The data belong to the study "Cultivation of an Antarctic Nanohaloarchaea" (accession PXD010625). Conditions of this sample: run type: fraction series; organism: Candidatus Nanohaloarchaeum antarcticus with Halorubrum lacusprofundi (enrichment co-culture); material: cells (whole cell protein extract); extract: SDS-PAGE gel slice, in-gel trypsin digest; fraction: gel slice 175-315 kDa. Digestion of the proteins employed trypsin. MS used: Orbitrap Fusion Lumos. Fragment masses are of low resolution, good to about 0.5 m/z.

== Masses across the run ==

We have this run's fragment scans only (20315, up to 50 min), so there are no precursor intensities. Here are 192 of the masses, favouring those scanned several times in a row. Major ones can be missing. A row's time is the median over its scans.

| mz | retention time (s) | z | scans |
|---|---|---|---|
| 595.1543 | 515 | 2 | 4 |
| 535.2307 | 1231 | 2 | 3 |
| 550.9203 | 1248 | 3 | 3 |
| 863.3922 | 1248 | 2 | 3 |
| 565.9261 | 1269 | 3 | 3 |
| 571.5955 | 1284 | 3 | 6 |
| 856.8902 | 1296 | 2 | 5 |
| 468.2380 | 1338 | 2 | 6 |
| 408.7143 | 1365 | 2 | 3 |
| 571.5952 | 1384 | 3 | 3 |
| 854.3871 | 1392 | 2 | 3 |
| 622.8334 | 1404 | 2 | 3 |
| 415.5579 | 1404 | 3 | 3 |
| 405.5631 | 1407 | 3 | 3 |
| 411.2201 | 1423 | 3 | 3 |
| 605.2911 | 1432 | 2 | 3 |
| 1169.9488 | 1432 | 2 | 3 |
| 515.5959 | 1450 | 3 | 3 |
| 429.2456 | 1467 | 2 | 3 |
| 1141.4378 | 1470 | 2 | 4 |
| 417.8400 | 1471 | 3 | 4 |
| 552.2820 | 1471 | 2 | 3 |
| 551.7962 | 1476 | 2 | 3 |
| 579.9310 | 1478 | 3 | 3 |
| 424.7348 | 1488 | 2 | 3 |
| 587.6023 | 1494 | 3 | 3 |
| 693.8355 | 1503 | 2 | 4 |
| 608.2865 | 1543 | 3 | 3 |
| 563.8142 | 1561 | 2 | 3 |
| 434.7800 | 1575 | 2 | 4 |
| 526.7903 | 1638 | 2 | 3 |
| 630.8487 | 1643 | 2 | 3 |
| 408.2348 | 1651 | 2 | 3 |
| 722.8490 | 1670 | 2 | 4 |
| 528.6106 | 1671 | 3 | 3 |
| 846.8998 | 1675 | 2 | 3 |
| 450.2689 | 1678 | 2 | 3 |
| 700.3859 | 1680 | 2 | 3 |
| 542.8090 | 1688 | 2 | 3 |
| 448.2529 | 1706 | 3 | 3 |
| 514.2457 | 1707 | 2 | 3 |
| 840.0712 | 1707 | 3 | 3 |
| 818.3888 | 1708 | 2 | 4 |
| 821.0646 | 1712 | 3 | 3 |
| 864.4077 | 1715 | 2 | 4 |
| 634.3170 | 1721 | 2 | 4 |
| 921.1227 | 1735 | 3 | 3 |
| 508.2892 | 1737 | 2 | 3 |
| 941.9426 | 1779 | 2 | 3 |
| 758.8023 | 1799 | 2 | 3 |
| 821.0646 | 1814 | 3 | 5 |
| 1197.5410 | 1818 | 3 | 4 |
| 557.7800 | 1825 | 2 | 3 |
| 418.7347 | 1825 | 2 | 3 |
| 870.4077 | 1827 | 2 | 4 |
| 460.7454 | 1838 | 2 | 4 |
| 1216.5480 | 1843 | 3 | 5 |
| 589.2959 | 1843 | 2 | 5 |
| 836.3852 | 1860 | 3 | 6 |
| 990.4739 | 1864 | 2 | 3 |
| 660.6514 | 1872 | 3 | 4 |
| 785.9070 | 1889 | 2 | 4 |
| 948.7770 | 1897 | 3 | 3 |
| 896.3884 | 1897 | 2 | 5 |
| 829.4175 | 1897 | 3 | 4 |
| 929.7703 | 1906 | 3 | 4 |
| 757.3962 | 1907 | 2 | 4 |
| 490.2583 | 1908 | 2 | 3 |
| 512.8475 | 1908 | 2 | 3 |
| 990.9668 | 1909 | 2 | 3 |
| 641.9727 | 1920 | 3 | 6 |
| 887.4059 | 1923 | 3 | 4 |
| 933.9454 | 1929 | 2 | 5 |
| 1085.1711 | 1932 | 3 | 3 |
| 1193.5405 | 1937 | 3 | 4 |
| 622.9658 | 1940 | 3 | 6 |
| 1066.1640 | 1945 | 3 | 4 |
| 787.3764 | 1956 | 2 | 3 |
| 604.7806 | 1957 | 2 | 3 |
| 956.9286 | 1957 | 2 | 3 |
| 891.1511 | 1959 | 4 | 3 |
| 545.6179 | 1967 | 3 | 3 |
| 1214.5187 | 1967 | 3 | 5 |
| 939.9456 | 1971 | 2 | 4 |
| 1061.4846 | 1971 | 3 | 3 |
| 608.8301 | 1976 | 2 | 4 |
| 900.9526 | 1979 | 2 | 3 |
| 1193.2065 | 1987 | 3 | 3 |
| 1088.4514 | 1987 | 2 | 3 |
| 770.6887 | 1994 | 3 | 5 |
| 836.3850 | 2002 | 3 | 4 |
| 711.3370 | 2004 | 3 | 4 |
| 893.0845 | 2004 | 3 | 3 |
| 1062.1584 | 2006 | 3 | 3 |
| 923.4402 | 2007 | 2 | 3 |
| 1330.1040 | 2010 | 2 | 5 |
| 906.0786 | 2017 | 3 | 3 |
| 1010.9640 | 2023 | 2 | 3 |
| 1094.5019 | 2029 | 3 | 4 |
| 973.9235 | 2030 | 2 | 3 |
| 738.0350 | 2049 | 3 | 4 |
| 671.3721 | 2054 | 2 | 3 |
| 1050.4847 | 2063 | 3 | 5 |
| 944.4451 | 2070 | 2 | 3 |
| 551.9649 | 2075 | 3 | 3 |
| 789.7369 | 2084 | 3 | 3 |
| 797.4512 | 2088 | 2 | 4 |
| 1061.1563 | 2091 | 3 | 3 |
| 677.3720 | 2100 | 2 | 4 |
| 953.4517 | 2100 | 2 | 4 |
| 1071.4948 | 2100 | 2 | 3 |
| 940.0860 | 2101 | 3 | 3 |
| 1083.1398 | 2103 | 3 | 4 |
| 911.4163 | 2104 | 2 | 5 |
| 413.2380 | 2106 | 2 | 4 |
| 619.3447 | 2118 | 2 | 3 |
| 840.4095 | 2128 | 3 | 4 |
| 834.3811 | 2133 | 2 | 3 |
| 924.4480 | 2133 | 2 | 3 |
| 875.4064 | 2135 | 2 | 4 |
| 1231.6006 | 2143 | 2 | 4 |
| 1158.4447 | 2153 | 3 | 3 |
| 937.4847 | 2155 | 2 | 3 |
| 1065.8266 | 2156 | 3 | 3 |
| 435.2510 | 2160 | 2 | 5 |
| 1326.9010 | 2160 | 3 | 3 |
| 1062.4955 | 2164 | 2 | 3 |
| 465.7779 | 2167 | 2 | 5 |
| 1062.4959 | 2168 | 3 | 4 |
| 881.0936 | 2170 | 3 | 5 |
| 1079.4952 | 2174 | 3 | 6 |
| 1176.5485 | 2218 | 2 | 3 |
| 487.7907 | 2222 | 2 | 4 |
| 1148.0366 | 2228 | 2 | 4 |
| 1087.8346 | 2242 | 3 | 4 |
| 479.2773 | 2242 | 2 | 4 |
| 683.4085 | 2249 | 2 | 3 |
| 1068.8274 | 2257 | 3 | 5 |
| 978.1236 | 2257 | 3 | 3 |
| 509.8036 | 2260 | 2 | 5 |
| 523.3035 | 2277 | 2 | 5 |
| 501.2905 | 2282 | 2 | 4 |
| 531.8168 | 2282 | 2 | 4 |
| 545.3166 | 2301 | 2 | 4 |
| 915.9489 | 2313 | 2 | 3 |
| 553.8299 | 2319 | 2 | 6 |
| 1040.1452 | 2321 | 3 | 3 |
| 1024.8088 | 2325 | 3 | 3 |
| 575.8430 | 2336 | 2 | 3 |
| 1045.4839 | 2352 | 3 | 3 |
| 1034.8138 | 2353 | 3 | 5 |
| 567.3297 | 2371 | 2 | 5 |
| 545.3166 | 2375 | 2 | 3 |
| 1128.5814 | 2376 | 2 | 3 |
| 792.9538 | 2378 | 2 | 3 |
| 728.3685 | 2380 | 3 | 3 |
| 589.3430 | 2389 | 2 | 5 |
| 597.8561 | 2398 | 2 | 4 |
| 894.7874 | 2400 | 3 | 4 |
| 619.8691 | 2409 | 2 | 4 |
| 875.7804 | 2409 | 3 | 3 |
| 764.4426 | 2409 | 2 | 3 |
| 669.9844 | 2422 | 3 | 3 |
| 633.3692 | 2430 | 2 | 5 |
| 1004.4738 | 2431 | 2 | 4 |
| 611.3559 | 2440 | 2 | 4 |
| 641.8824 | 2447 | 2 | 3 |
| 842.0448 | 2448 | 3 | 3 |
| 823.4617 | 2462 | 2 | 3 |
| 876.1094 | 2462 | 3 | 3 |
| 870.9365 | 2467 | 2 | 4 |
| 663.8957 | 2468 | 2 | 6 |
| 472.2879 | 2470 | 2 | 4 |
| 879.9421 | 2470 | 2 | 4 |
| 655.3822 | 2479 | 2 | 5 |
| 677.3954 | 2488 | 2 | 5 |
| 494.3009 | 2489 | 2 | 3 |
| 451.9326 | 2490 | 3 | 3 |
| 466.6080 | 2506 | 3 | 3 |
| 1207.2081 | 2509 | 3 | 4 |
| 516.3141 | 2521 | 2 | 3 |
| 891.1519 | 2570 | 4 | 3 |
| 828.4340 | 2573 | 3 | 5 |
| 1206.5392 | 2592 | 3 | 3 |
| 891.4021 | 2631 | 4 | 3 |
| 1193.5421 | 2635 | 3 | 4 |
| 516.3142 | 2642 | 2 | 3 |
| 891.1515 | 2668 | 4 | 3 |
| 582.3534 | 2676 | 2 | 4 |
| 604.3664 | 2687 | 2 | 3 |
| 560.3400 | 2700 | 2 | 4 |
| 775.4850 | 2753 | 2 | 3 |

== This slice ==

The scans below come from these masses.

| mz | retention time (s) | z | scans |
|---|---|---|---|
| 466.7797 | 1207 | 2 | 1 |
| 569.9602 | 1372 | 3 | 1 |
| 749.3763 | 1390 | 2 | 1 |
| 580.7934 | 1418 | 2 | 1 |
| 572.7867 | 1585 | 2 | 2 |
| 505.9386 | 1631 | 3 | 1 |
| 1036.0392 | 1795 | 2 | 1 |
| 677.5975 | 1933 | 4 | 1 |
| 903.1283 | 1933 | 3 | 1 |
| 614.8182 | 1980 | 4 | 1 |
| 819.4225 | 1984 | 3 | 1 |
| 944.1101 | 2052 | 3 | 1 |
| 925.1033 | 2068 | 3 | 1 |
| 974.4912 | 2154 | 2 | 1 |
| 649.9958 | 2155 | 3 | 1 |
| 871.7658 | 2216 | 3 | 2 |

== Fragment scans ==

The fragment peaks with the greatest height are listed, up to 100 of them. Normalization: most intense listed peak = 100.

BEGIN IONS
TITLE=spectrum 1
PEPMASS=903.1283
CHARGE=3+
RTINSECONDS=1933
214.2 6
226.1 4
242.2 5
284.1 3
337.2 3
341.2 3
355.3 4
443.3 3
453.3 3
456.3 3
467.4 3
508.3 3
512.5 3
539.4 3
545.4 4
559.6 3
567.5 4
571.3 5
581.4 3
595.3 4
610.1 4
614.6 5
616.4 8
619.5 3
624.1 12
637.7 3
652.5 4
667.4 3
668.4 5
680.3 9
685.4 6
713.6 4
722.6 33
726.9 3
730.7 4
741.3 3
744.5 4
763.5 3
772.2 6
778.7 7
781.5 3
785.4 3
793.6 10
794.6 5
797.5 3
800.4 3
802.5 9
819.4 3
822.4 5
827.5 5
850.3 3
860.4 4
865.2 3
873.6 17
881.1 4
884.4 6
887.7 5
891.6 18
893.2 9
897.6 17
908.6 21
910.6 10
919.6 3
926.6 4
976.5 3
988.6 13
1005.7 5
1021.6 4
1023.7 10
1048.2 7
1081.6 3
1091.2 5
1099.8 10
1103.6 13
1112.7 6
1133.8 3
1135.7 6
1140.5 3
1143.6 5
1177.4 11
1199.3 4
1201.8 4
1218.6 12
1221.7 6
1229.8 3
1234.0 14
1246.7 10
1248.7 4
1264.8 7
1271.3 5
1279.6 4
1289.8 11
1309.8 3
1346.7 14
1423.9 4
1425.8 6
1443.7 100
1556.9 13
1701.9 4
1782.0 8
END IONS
Match: QLIEEAKNPKLPGADDDAWAELQR
Posterior probability: 99%
Peaks accounted for:
mz,ion
214.2,a2
242.2,b2
355.3,b3
456.3,a4
467.4,b4-NH3
545.4,y4
616.4,y5
624.1,b11-H2O++
667.4,b6-NH3
722.6,y13++
802.5,y6
873.6,y7
891.6,y16++
897.6,precursor-H2O+++
908.6,b8-H2O
926.6,b8
988.6,y8
1005.7,b9-H2O
1023.7,b9
1048.2,y19++
1103.6,y9
1112.7,y20++
1133.8,b10-H2O
1177.4,y21++
1218.6,y10
1234.0,y22++
1246.7,b11-H2O
1264.8,b11
1289.8,y11
1346.7,y12
1425.8,y13-H2O
1443.7,y13
1556.9,y14
1782.0,y16

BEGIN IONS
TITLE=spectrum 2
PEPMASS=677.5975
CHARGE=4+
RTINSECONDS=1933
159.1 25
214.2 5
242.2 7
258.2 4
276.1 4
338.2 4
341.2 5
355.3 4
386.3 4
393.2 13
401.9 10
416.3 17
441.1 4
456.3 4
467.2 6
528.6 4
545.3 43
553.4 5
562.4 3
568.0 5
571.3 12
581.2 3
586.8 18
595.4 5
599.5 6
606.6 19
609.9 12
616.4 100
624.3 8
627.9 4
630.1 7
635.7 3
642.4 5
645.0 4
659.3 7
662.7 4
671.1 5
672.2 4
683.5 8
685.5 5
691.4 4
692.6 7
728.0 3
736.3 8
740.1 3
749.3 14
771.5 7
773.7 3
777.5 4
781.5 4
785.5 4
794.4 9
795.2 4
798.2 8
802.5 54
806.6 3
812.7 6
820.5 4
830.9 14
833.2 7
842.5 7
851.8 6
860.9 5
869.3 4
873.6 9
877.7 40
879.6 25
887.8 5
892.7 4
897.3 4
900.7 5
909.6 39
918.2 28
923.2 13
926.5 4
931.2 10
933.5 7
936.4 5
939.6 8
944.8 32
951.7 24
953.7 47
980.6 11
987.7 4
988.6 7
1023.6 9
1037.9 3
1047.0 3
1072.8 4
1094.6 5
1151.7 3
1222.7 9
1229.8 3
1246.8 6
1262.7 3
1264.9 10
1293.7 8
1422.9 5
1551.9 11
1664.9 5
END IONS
The same neutral mass as scan 1, at another charge and at about the same time. Recurring here: scan 1's b8, b9, b11, y4, y5, y6, y7 and y8.
Match: QLIEEAKNPKLPGADDDAWAELQR
Posterior probability: 99%
Peaks accounted for:
mz,ion
159.1,imm W
214.2,a2
242.2,b2
338.2,b3-NH3
355.3,b3
401.9,y6++
416.3,y3
456.3,a4
545.3,y4
595.4,b5-H2O
609.9,y10++
616.4,y5
802.5,y6
873.6,y7
918.2,b17++
926.5,b8
939.6,y17-H2O++
944.8,b18-H2O++
953.7,b18++
988.6,y8
1023.6,b9
1151.7,b10
1246.8,b11-H2O
1264.9,b11

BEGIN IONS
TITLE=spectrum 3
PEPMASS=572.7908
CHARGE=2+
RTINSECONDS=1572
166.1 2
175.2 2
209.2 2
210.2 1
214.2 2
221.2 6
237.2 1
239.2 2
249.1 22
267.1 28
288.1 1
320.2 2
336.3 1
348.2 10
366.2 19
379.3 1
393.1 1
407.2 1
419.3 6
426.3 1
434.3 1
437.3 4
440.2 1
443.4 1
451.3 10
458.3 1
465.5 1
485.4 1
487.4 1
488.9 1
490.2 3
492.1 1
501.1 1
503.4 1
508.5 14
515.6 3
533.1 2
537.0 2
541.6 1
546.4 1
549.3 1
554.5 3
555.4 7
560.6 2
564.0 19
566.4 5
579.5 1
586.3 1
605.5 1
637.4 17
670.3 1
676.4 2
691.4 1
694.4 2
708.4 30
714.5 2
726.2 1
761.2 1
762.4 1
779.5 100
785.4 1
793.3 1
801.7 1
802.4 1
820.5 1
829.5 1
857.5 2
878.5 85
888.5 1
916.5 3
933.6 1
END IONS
Match: EHVAAADYLR
Posterior probability: 99%
Peaks accounted for:
mz,ion
175.2,y1
249.1,b2-H2O
267.1,b2
348.2,b3-H2O
366.2,b3
419.3,b4-H2O
437.3,b4
451.3,y3
490.2,b5-H2O
508.5,y9++
564.0,precursor-H2O++
566.4,y4
637.4,y5
676.4,b7-H2O
694.4,b7
708.4,y6
779.5,y7
878.5,y8

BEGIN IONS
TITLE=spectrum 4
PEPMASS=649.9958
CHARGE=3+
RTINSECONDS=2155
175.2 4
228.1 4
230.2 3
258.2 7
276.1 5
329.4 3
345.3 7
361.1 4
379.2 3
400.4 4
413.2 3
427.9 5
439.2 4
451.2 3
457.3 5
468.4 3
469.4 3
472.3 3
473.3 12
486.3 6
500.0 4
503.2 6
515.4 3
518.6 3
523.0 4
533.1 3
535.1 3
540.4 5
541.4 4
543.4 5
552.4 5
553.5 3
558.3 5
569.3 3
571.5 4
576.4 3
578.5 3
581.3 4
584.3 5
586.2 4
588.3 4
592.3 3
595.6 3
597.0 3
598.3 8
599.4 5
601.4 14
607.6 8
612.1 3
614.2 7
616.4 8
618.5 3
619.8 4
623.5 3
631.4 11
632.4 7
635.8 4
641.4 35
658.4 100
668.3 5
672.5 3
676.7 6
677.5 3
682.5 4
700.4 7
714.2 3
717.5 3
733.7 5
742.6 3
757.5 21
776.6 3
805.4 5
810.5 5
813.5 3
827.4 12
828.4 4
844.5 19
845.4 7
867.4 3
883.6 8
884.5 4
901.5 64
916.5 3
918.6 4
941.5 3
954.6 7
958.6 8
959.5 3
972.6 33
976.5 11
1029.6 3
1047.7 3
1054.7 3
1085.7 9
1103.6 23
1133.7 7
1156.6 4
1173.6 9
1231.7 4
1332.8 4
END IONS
Match: GSMLNLTQMAGSVGQQAVR
Posterior probability: 99%
Peaks accounted for:
mz,ion
175.2,y1
258.2,b3-H2O
276.1,b3
345.3,y3
473.3,y4
503.2,b5
552.4,y11++
584.3,y5-NH3
598.3,b6-H2O
601.4,y5
616.4,b6 or y12++
641.4,y6-NH3
658.4,y6
700.4,b7-NH3
717.5,b7
757.5,y7
827.4,b8-H2O or y8-NH3
844.5,y8
883.6,y9-H2O
901.5,y9
958.6,b9-H2O
972.6,y10
976.5,b9
1047.7,b10
1085.7,y11-H2O
1103.6,y11
1173.6,b12-H2O
1231.7,y12

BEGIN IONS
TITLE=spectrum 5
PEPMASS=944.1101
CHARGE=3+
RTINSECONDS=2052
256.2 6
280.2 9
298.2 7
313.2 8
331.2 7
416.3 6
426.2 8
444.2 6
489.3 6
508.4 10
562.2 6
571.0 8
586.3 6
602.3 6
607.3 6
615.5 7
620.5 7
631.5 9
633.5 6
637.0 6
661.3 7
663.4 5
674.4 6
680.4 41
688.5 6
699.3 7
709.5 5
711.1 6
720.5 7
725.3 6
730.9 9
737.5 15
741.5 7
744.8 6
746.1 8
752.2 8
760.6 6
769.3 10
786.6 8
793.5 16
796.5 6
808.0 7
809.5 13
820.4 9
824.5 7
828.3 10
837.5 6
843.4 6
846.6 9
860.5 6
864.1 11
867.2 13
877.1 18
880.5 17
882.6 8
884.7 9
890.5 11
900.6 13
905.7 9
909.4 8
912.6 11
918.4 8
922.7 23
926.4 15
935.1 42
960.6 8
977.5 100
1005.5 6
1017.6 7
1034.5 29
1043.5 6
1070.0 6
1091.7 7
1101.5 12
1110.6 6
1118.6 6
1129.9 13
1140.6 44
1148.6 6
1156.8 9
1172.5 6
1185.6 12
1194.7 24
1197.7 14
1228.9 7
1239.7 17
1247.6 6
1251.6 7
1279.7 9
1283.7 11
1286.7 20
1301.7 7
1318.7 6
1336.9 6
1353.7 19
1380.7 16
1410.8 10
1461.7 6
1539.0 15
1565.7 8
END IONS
Match: DGTGIETFDD[+57.0215]LAGKNVYPAEPGYSTR
Posterior probability: 35%
Lower-ranked matches: DGTGIETFDDLAGK[+57.0215]NVYPAEPGYSTR (prob. 20%); DGTGIETFD[+57.0215]DLAGKNVYPAEPGYSTR (prob. 15%); another sequence or form (prob. 30%)
Positional isomers that this scan does not fully resolve.
Peaks accounted for (first sequence):
mz,ion
256.2,b3-H2O
313.2,b4-H2O
331.2,b4
416.3,a5
426.2,b5-H2O
444.2,b5
620.5,y11++
663.4,y6-NH3
674.4,b7
680.4,y6
741.5,y13++
793.5,a8
809.5,y7
880.5,y8
960.6,y9-NH3
977.5,y9
1005.5,y18++
1129.9,y20++
1140.6,y10
1239.7,y11
1353.7,y12
1539.0,y14

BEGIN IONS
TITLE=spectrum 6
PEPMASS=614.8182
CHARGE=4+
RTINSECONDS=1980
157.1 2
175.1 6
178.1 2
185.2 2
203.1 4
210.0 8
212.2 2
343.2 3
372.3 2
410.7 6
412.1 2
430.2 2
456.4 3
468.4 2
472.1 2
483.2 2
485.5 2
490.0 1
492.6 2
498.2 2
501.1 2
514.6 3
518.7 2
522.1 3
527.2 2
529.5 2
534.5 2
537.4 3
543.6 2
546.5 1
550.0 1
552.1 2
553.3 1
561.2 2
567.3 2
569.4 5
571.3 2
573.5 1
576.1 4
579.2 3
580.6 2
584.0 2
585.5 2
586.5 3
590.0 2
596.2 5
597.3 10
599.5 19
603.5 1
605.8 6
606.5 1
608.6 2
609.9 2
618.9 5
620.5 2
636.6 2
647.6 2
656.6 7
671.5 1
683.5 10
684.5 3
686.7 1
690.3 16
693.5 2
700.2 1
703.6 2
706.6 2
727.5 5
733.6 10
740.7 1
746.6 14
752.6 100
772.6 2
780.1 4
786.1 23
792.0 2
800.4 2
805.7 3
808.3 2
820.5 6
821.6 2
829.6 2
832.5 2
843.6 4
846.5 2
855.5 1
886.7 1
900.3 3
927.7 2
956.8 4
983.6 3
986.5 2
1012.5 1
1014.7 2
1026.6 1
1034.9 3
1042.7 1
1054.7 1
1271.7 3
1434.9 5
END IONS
Match: TTGETLEDRLTANAYHNILPAR
Posterior probability: 99%
Peaks accounted for:
mz,ion
203.1,b2
343.2,y3
410.7,y7++
456.4,y4
569.4,y5
620.5,y11++
683.5,y6
684.5,y6 iso1
690.3,y18+++
727.5,y13++
786.1,y21+++
805.7,y14++
820.5,y7
821.6,y7 iso1
927.7,y16++
983.6,y8

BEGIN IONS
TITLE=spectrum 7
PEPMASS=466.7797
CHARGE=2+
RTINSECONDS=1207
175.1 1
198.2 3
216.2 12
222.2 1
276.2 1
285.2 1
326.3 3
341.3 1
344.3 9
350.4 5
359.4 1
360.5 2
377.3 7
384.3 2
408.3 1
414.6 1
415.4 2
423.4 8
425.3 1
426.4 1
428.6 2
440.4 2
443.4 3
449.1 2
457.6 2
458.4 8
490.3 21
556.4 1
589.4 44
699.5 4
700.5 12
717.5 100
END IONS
Match: SKQVLTTR
Posterior probability: 99%
Peaks accounted for:
mz,ion
198.2,b2-H2O
216.2,b2
326.3,b3-H2O
344.3,b3
350.4,y6-H2O++
377.3,y3
415.4,a4
423.4,y7++
443.4,b4
490.3,y4
556.4,b5
589.4,y5
699.5,y6-H2O
700.5,y6-NH3
717.5,y6

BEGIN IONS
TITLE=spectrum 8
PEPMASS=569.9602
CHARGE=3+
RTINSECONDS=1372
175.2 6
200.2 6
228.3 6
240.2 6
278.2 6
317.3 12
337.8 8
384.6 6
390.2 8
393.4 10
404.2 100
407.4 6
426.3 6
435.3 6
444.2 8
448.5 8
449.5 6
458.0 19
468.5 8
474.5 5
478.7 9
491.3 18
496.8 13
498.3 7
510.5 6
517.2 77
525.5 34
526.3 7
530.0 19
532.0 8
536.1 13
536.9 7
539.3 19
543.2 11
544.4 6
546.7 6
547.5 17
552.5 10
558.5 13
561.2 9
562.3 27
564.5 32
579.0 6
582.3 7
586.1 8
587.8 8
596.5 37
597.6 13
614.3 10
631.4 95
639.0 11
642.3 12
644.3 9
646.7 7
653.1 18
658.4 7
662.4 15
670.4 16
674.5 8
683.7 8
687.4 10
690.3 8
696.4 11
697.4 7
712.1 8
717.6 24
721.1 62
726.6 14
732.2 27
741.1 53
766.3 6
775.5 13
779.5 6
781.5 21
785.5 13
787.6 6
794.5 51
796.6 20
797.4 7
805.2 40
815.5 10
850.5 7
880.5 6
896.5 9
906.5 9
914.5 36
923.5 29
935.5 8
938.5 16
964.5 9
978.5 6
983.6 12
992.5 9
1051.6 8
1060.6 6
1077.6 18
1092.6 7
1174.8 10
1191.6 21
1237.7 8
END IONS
Match: VKDKDAQEYNISAAR
Posterior probability: 99%
Peaks accounted for:
mz,ion
175.2,y1
200.2,a2
228.3,b2
317.3,y3
393.4,b7++
404.2,y4
458.0,b8++
539.3,b9++
596.5,b10++
614.3,y6-NH3
631.4,y6
653.1,b11++
687.4,b12-H2O++
696.4,b12++
732.2,b13++ or y13-H2O++
741.1,y13++
785.5,b7
794.5,y7
805.2,y14++
906.5,y8-NH3
914.5,b8
923.5,y8
1051.6,y9
1060.6,b9-NH3
1077.6,b9
1191.6,b10
1237.7,y11

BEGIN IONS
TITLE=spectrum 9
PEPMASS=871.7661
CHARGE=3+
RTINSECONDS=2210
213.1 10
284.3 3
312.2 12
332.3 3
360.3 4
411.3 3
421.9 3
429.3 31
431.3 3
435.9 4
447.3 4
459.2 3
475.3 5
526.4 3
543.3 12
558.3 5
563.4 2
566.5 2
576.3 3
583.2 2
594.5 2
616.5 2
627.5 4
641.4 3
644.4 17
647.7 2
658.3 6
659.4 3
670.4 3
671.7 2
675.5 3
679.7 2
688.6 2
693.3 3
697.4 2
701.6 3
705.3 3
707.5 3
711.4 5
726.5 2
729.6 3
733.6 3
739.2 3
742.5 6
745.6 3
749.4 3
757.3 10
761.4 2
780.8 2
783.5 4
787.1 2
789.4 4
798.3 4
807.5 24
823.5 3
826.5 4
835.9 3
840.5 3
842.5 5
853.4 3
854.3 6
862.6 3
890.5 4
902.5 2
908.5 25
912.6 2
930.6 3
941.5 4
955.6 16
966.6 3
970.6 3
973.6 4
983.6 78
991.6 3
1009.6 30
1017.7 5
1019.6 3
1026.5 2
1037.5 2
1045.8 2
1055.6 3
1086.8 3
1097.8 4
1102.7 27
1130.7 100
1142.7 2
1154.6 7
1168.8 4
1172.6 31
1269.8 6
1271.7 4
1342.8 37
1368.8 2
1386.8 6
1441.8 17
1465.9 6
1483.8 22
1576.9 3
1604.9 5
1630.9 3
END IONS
Match: AEADRDVLLFPDVYTTYTNPGAGK
Posterior probability: 99%
Peaks accounted for:
mz,ion
332.3,y4
411.3,y5-H2O
429.3,y5
543.3,y6 or b5
641.4,b6-NH3
644.4,y7
658.3,b6
659.4,b6 iso1
742.5,y14++
757.3,b7
807.5,y8
890.5,y9-H2O
908.5,y9
955.6,a9
983.6,b9
991.6,y10-H2O
1009.6,y10
1102.7,a10
1130.7,b10
1154.6,y11-H2O
1172.6,y11
1342.8,b12
1386.8,y13
1441.8,b13
1483.8,y14
1604.9,b14
1630.9,y15

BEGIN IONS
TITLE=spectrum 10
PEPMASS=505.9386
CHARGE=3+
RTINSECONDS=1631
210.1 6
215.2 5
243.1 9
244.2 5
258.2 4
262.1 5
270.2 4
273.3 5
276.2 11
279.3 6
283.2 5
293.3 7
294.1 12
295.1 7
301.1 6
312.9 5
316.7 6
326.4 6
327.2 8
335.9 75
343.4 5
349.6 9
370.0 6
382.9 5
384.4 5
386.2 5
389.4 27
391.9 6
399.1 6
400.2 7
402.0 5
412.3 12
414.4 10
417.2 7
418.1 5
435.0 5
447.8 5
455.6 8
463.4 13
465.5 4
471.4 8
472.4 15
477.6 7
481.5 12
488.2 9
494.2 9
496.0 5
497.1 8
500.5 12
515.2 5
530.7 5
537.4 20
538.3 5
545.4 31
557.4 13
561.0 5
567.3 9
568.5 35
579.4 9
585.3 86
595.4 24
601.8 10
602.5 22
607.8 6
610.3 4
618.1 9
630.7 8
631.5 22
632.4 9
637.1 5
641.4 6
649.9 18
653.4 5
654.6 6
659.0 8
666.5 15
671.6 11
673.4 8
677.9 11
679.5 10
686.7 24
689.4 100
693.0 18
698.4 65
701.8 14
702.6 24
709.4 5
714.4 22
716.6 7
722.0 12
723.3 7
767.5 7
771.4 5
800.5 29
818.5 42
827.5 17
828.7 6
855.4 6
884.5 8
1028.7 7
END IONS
Match: LGREELEGSGVLEK
Posterior probability: 99%
Peaks accounted for:
mz,ion
258.2,y2-H2O
276.2,y2
327.2,b3
349.6,b6++
389.4,y3
414.4,b7++
545.4,y5
585.3,b5
595.4,y11++
632.4,y6
673.4,y12++
689.4,y7
693.0,y13-H2O++
698.4,b6
701.8,y13++
818.5,y8
827.5,b7
828.7,b7 iso1
884.5,b8
1028.7,b10

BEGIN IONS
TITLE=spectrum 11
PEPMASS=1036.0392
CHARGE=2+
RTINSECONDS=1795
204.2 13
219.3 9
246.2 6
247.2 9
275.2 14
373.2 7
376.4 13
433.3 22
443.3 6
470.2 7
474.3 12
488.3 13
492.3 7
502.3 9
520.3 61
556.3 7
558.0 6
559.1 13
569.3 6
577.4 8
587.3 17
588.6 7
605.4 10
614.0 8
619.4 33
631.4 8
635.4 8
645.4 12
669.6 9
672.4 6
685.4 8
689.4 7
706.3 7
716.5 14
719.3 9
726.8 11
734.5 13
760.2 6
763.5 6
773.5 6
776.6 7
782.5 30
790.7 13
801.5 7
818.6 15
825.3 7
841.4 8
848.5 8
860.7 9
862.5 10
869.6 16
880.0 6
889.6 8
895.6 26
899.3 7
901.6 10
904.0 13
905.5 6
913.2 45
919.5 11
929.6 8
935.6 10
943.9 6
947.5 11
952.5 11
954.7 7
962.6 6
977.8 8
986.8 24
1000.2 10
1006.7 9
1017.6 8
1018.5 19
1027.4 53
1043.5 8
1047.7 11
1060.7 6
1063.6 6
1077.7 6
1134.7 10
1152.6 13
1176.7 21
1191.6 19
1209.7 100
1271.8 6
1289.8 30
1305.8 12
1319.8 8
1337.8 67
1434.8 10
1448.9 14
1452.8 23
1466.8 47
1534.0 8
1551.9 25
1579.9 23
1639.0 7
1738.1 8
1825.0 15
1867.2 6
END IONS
Match: VFSGTLEKGQELYVSGTAGK
Posterior probability: 99%
Peaks accounted for:
mz,ion
204.2,y2
219.3,a2
247.2,b2
275.2,y3
373.2,b4-H2O
376.4,y4
433.3,y5
474.3,b5-H2O
492.3,b5
502.3,y6-H2O
520.3,y6
577.4,a6
587.3,b6-H2O
605.4,b6
619.4,y7
645.4,b12++
669.6,y13++
706.3,a7
716.5,b7-H2O
734.5,b7
776.6,b14++
782.5,y8
790.7,y15++
848.5,b16++
860.7,y17-H2O++
862.5,b8
869.6,y17++
895.6,y9
901.6,b9-H2O
913.2,y18++
919.5,b9
986.8,y19++
1006.7,y10-H2O
1027.4,precursor-H2O++
1047.7,b10
1134.7,y11-H2O
1152.6,y11
1176.7,b11
1191.6,y12-H2O
1209.7,y12
1271.8,b12-H2O
1289.8,b12
1319.8,y13-H2O
1337.8,y13
1434.8,b13-H2O
1448.9,y14-H2O
1452.8,b13
1466.8,y14
1551.9,b14
1579.9,y15
1639.0,b15
1738.1,y17
1825.0,y18

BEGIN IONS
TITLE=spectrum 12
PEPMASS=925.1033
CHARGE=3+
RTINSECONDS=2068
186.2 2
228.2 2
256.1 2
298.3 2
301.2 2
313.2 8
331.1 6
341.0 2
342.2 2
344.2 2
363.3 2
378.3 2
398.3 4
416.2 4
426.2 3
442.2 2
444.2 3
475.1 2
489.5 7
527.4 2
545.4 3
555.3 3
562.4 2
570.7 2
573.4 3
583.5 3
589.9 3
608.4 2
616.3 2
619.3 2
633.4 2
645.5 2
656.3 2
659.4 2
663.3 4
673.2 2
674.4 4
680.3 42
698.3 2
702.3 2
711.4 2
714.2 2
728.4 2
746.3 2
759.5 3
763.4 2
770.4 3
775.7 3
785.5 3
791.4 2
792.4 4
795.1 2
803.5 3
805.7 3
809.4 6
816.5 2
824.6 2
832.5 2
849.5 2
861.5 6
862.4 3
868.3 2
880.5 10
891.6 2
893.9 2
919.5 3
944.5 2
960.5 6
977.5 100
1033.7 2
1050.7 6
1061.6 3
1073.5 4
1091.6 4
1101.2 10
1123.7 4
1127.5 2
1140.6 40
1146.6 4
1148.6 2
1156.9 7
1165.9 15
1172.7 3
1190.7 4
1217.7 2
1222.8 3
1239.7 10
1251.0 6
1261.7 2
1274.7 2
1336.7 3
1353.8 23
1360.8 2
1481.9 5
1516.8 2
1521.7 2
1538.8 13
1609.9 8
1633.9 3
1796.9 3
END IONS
Match: DGTGIETFDDLAGKNVYPAEPGYSTR
Posterior probability: 99%
Peaks accounted for:
mz,ion
256.1,b3-H2O
313.2,b4-H2O
331.1,b4
363.3,y3
426.2,b5-H2O
444.2,b5
555.3,b6-H2O
573.4,b6
674.4,b7
680.3,y6
792.4,y7-NH3
803.5,b8-H2O
809.4,y7
880.5,y8
960.5,y9-NH3
977.5,y9
1050.7,y19++
1101.2,y20++
1123.7,y10-NH3
1140.6,y10
1146.6,b11-H2O
1165.9,y21++
1239.7,y11
1336.7,y12-NH3
1353.8,y12
1481.9,y13
1538.8,y14
1609.9,y15
1633.9,b16
1796.9,b17

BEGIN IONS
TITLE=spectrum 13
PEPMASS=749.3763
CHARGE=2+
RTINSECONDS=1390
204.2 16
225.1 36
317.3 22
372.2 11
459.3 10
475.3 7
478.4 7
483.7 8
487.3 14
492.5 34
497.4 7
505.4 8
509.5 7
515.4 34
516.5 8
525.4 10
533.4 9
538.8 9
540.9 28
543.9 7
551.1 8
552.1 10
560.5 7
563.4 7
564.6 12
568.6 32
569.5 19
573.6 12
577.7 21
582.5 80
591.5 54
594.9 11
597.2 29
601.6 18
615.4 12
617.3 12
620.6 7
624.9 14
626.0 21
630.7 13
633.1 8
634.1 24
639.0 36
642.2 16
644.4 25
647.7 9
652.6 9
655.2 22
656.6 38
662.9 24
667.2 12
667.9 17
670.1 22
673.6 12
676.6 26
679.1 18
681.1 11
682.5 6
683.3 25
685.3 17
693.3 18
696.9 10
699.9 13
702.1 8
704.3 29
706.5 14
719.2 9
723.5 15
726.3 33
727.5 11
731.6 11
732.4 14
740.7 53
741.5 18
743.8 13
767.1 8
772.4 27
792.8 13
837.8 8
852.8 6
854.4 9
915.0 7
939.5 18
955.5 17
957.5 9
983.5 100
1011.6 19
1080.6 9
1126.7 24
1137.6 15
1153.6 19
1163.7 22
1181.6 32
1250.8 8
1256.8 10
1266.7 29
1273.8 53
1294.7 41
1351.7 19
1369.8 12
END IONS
Match: SHFDREPNPTLGK
Posterior probability: 99%
Peaks accounted for:
mz,ion
204.2,y2
225.1,b2
317.3,y3
372.2,b3
459.3,a4
487.3,b4
492.5,b8++
515.4,y5
516.5,y5 iso1
591.5,b10++
615.4,a5
726.3,y7
727.5,y7 iso1
740.7,precursor-H2O++
772.4,b6
955.5,a8
983.5,b8
1011.6,y9
1080.6,b9
1126.7,y10
1153.6,a10
1163.7,b10-H2O
1181.6,b10
1266.7,a11
1273.8,y11
1294.7,b11
1351.7,b12

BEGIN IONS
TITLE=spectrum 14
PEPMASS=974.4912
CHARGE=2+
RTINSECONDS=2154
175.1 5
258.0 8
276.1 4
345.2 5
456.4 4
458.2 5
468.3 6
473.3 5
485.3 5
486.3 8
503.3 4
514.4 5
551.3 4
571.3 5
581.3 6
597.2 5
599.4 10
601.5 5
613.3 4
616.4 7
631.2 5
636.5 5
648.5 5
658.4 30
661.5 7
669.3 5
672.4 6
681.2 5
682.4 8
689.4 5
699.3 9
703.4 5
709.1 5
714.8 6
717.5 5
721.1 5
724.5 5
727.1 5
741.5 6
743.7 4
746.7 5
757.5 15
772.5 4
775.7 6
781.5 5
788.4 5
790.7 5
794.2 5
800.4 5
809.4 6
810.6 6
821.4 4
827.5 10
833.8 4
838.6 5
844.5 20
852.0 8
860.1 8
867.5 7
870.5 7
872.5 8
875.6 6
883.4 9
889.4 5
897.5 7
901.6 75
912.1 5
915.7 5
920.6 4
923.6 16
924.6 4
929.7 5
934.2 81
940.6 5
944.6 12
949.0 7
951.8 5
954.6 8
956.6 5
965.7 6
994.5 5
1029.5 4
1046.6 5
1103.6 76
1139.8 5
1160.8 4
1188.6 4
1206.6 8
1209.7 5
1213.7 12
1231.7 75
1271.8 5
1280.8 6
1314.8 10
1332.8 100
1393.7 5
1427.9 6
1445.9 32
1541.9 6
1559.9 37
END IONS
The same neutral mass as scan 4, in a different charge state and at about the same time. The peaks in common include scan 4's y4, y5, y6, y7, y8, y9, y11 and y12.
Match: GSMLNLTQMAGSVGQQAVR
Posterior probability: 99%
Peaks accounted for:
mz,ion
258.0,b3-H2O
276.1,b3
345.2,y3
456.4,y4-NH3
473.3,y4
485.3,b5-H2O
486.3,b5-NH3
503.3,b5
599.4,b6-NH3
601.5,y5
616.4,b6
658.4,y6
689.4,a7
699.3,b7-H2O
717.5,b7
757.5,y7
827.5,b8-H2O or y8-NH3
844.5,y8
901.6,y9
954.6,y10-H2O
1029.5,b10-H2O
1103.6,y11
1213.7,y12-H2O
1231.7,y12
1314.8,y13-H2O
1332.8,y13
1427.9,y14-H2O
1445.9,y14
1541.9,y15-H2O
1559.9,y15

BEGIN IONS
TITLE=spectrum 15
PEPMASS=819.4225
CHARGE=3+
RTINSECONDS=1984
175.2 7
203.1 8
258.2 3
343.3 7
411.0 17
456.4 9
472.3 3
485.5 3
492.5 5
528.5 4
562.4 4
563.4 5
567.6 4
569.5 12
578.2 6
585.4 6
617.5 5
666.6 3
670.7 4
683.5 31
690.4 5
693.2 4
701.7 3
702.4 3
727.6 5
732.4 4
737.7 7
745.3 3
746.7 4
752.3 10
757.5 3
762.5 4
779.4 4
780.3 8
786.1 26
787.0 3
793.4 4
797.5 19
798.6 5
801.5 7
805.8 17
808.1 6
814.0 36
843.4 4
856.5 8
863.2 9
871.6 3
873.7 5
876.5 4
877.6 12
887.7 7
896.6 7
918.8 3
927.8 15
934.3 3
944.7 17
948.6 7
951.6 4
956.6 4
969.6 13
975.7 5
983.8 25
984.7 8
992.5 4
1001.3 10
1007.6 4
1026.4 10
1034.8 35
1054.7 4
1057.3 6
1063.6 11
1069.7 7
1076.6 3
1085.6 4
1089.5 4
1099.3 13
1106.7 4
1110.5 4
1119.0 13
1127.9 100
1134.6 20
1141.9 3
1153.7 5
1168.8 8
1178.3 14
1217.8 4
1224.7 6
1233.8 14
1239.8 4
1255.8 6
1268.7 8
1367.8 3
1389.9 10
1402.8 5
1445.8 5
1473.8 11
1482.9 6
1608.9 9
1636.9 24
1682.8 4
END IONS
Same neutral mass as scan 6, at another charge and at about the same time. Shared peaks include that scan's y3, y4, y5, y6, y7++, y14++, y16++ and y21+++.
Match: TTGETLEDRLTANAYHNILPAR
Posterior probability: 99%
Peaks accounted for:
mz,ion
203.1,b2
343.3,y3
411.0,y7++
456.4,y4
472.3,b5-H2O
569.5,y5
683.5,y6
732.4,b7
752.3,y20+++
786.1,y21+++
805.8,y14++
863.2,y15++
887.7,b16++
927.8,y16++
944.7,b17++
1001.3,b18++
1034.8,y18++
1054.7,y9
1099.3,y19++
1127.9,y20++
1141.9,b21++
1168.8,y10
1178.3,y21++
1217.8,b11
1239.8,y11
1402.8,b13
1473.8,b14
1608.9,a15
1636.9,b15

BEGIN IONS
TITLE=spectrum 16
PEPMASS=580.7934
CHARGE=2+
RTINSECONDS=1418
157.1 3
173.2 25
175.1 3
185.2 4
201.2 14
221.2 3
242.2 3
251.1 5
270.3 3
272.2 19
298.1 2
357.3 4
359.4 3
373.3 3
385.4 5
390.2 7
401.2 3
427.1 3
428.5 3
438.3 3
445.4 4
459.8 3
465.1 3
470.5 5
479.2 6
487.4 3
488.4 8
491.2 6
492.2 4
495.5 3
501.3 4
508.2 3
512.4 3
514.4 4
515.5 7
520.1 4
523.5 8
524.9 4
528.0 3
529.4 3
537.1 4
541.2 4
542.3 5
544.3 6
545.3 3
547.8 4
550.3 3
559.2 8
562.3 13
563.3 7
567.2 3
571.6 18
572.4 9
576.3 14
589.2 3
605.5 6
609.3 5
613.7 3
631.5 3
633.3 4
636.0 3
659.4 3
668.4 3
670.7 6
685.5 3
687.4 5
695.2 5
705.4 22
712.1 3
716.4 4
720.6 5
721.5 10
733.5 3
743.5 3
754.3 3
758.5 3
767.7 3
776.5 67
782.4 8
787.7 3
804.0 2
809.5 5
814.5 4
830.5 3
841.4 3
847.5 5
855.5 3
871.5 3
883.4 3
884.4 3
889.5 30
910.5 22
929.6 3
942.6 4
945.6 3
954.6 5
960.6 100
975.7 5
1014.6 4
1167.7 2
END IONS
Match: TVALAEGENEK
Posterior probability: 99%
Peaks accounted for:
mz,ion
173.2,a2
201.2,b2
272.2,b3
357.3,a4
385.4,b4
390.2,y3
438.3,b5-H2O
501.3,y4-H2O
571.6,precursor-H2O++
576.3,y5
687.4,y6-H2O
705.4,y6
758.5,y7-H2O
776.5,y7
871.5,y8-H2O
889.5,y8
942.6,y9-H2O
960.6,y9
1014.6,b10

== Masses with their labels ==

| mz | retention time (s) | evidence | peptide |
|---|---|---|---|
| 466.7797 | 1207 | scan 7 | SKQVLTTR |
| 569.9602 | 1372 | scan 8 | VKDKDAQEYNISAAR |
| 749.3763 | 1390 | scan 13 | SHFDREPNPTLGK |
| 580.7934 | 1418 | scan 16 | TVALAEGENEK |
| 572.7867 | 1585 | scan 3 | EHVAAADYLR |
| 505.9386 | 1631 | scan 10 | LGREELEGSGVLEK |
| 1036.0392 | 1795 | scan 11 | VFSGTLEKGQELYVSGTAGK |
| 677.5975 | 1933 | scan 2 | QLIEEAKNPKLPGADDDAWAELQR |
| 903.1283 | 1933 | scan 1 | QLIEEAKNPKLPGADDDAWAELQR |
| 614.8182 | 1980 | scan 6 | TTGETLEDRLTANAYHNILPAR |
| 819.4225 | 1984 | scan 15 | TTGETLEDRLTANAYHNILPAR |
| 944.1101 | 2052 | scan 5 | DGTGIETFDD[+57.0215]LAGKNVYPAEPGYSTR (only a guess) |
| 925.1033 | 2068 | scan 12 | DGTGIETFDDLAGKNVYPAEPGYSTR |
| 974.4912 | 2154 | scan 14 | GSMLNLTQMAGSVGQQAVR |
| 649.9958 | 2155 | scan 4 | GSMLNLTQMAGSVGQQAVR |
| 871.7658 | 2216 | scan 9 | AEADRDVLLFPDVYTTYTNPGAGK |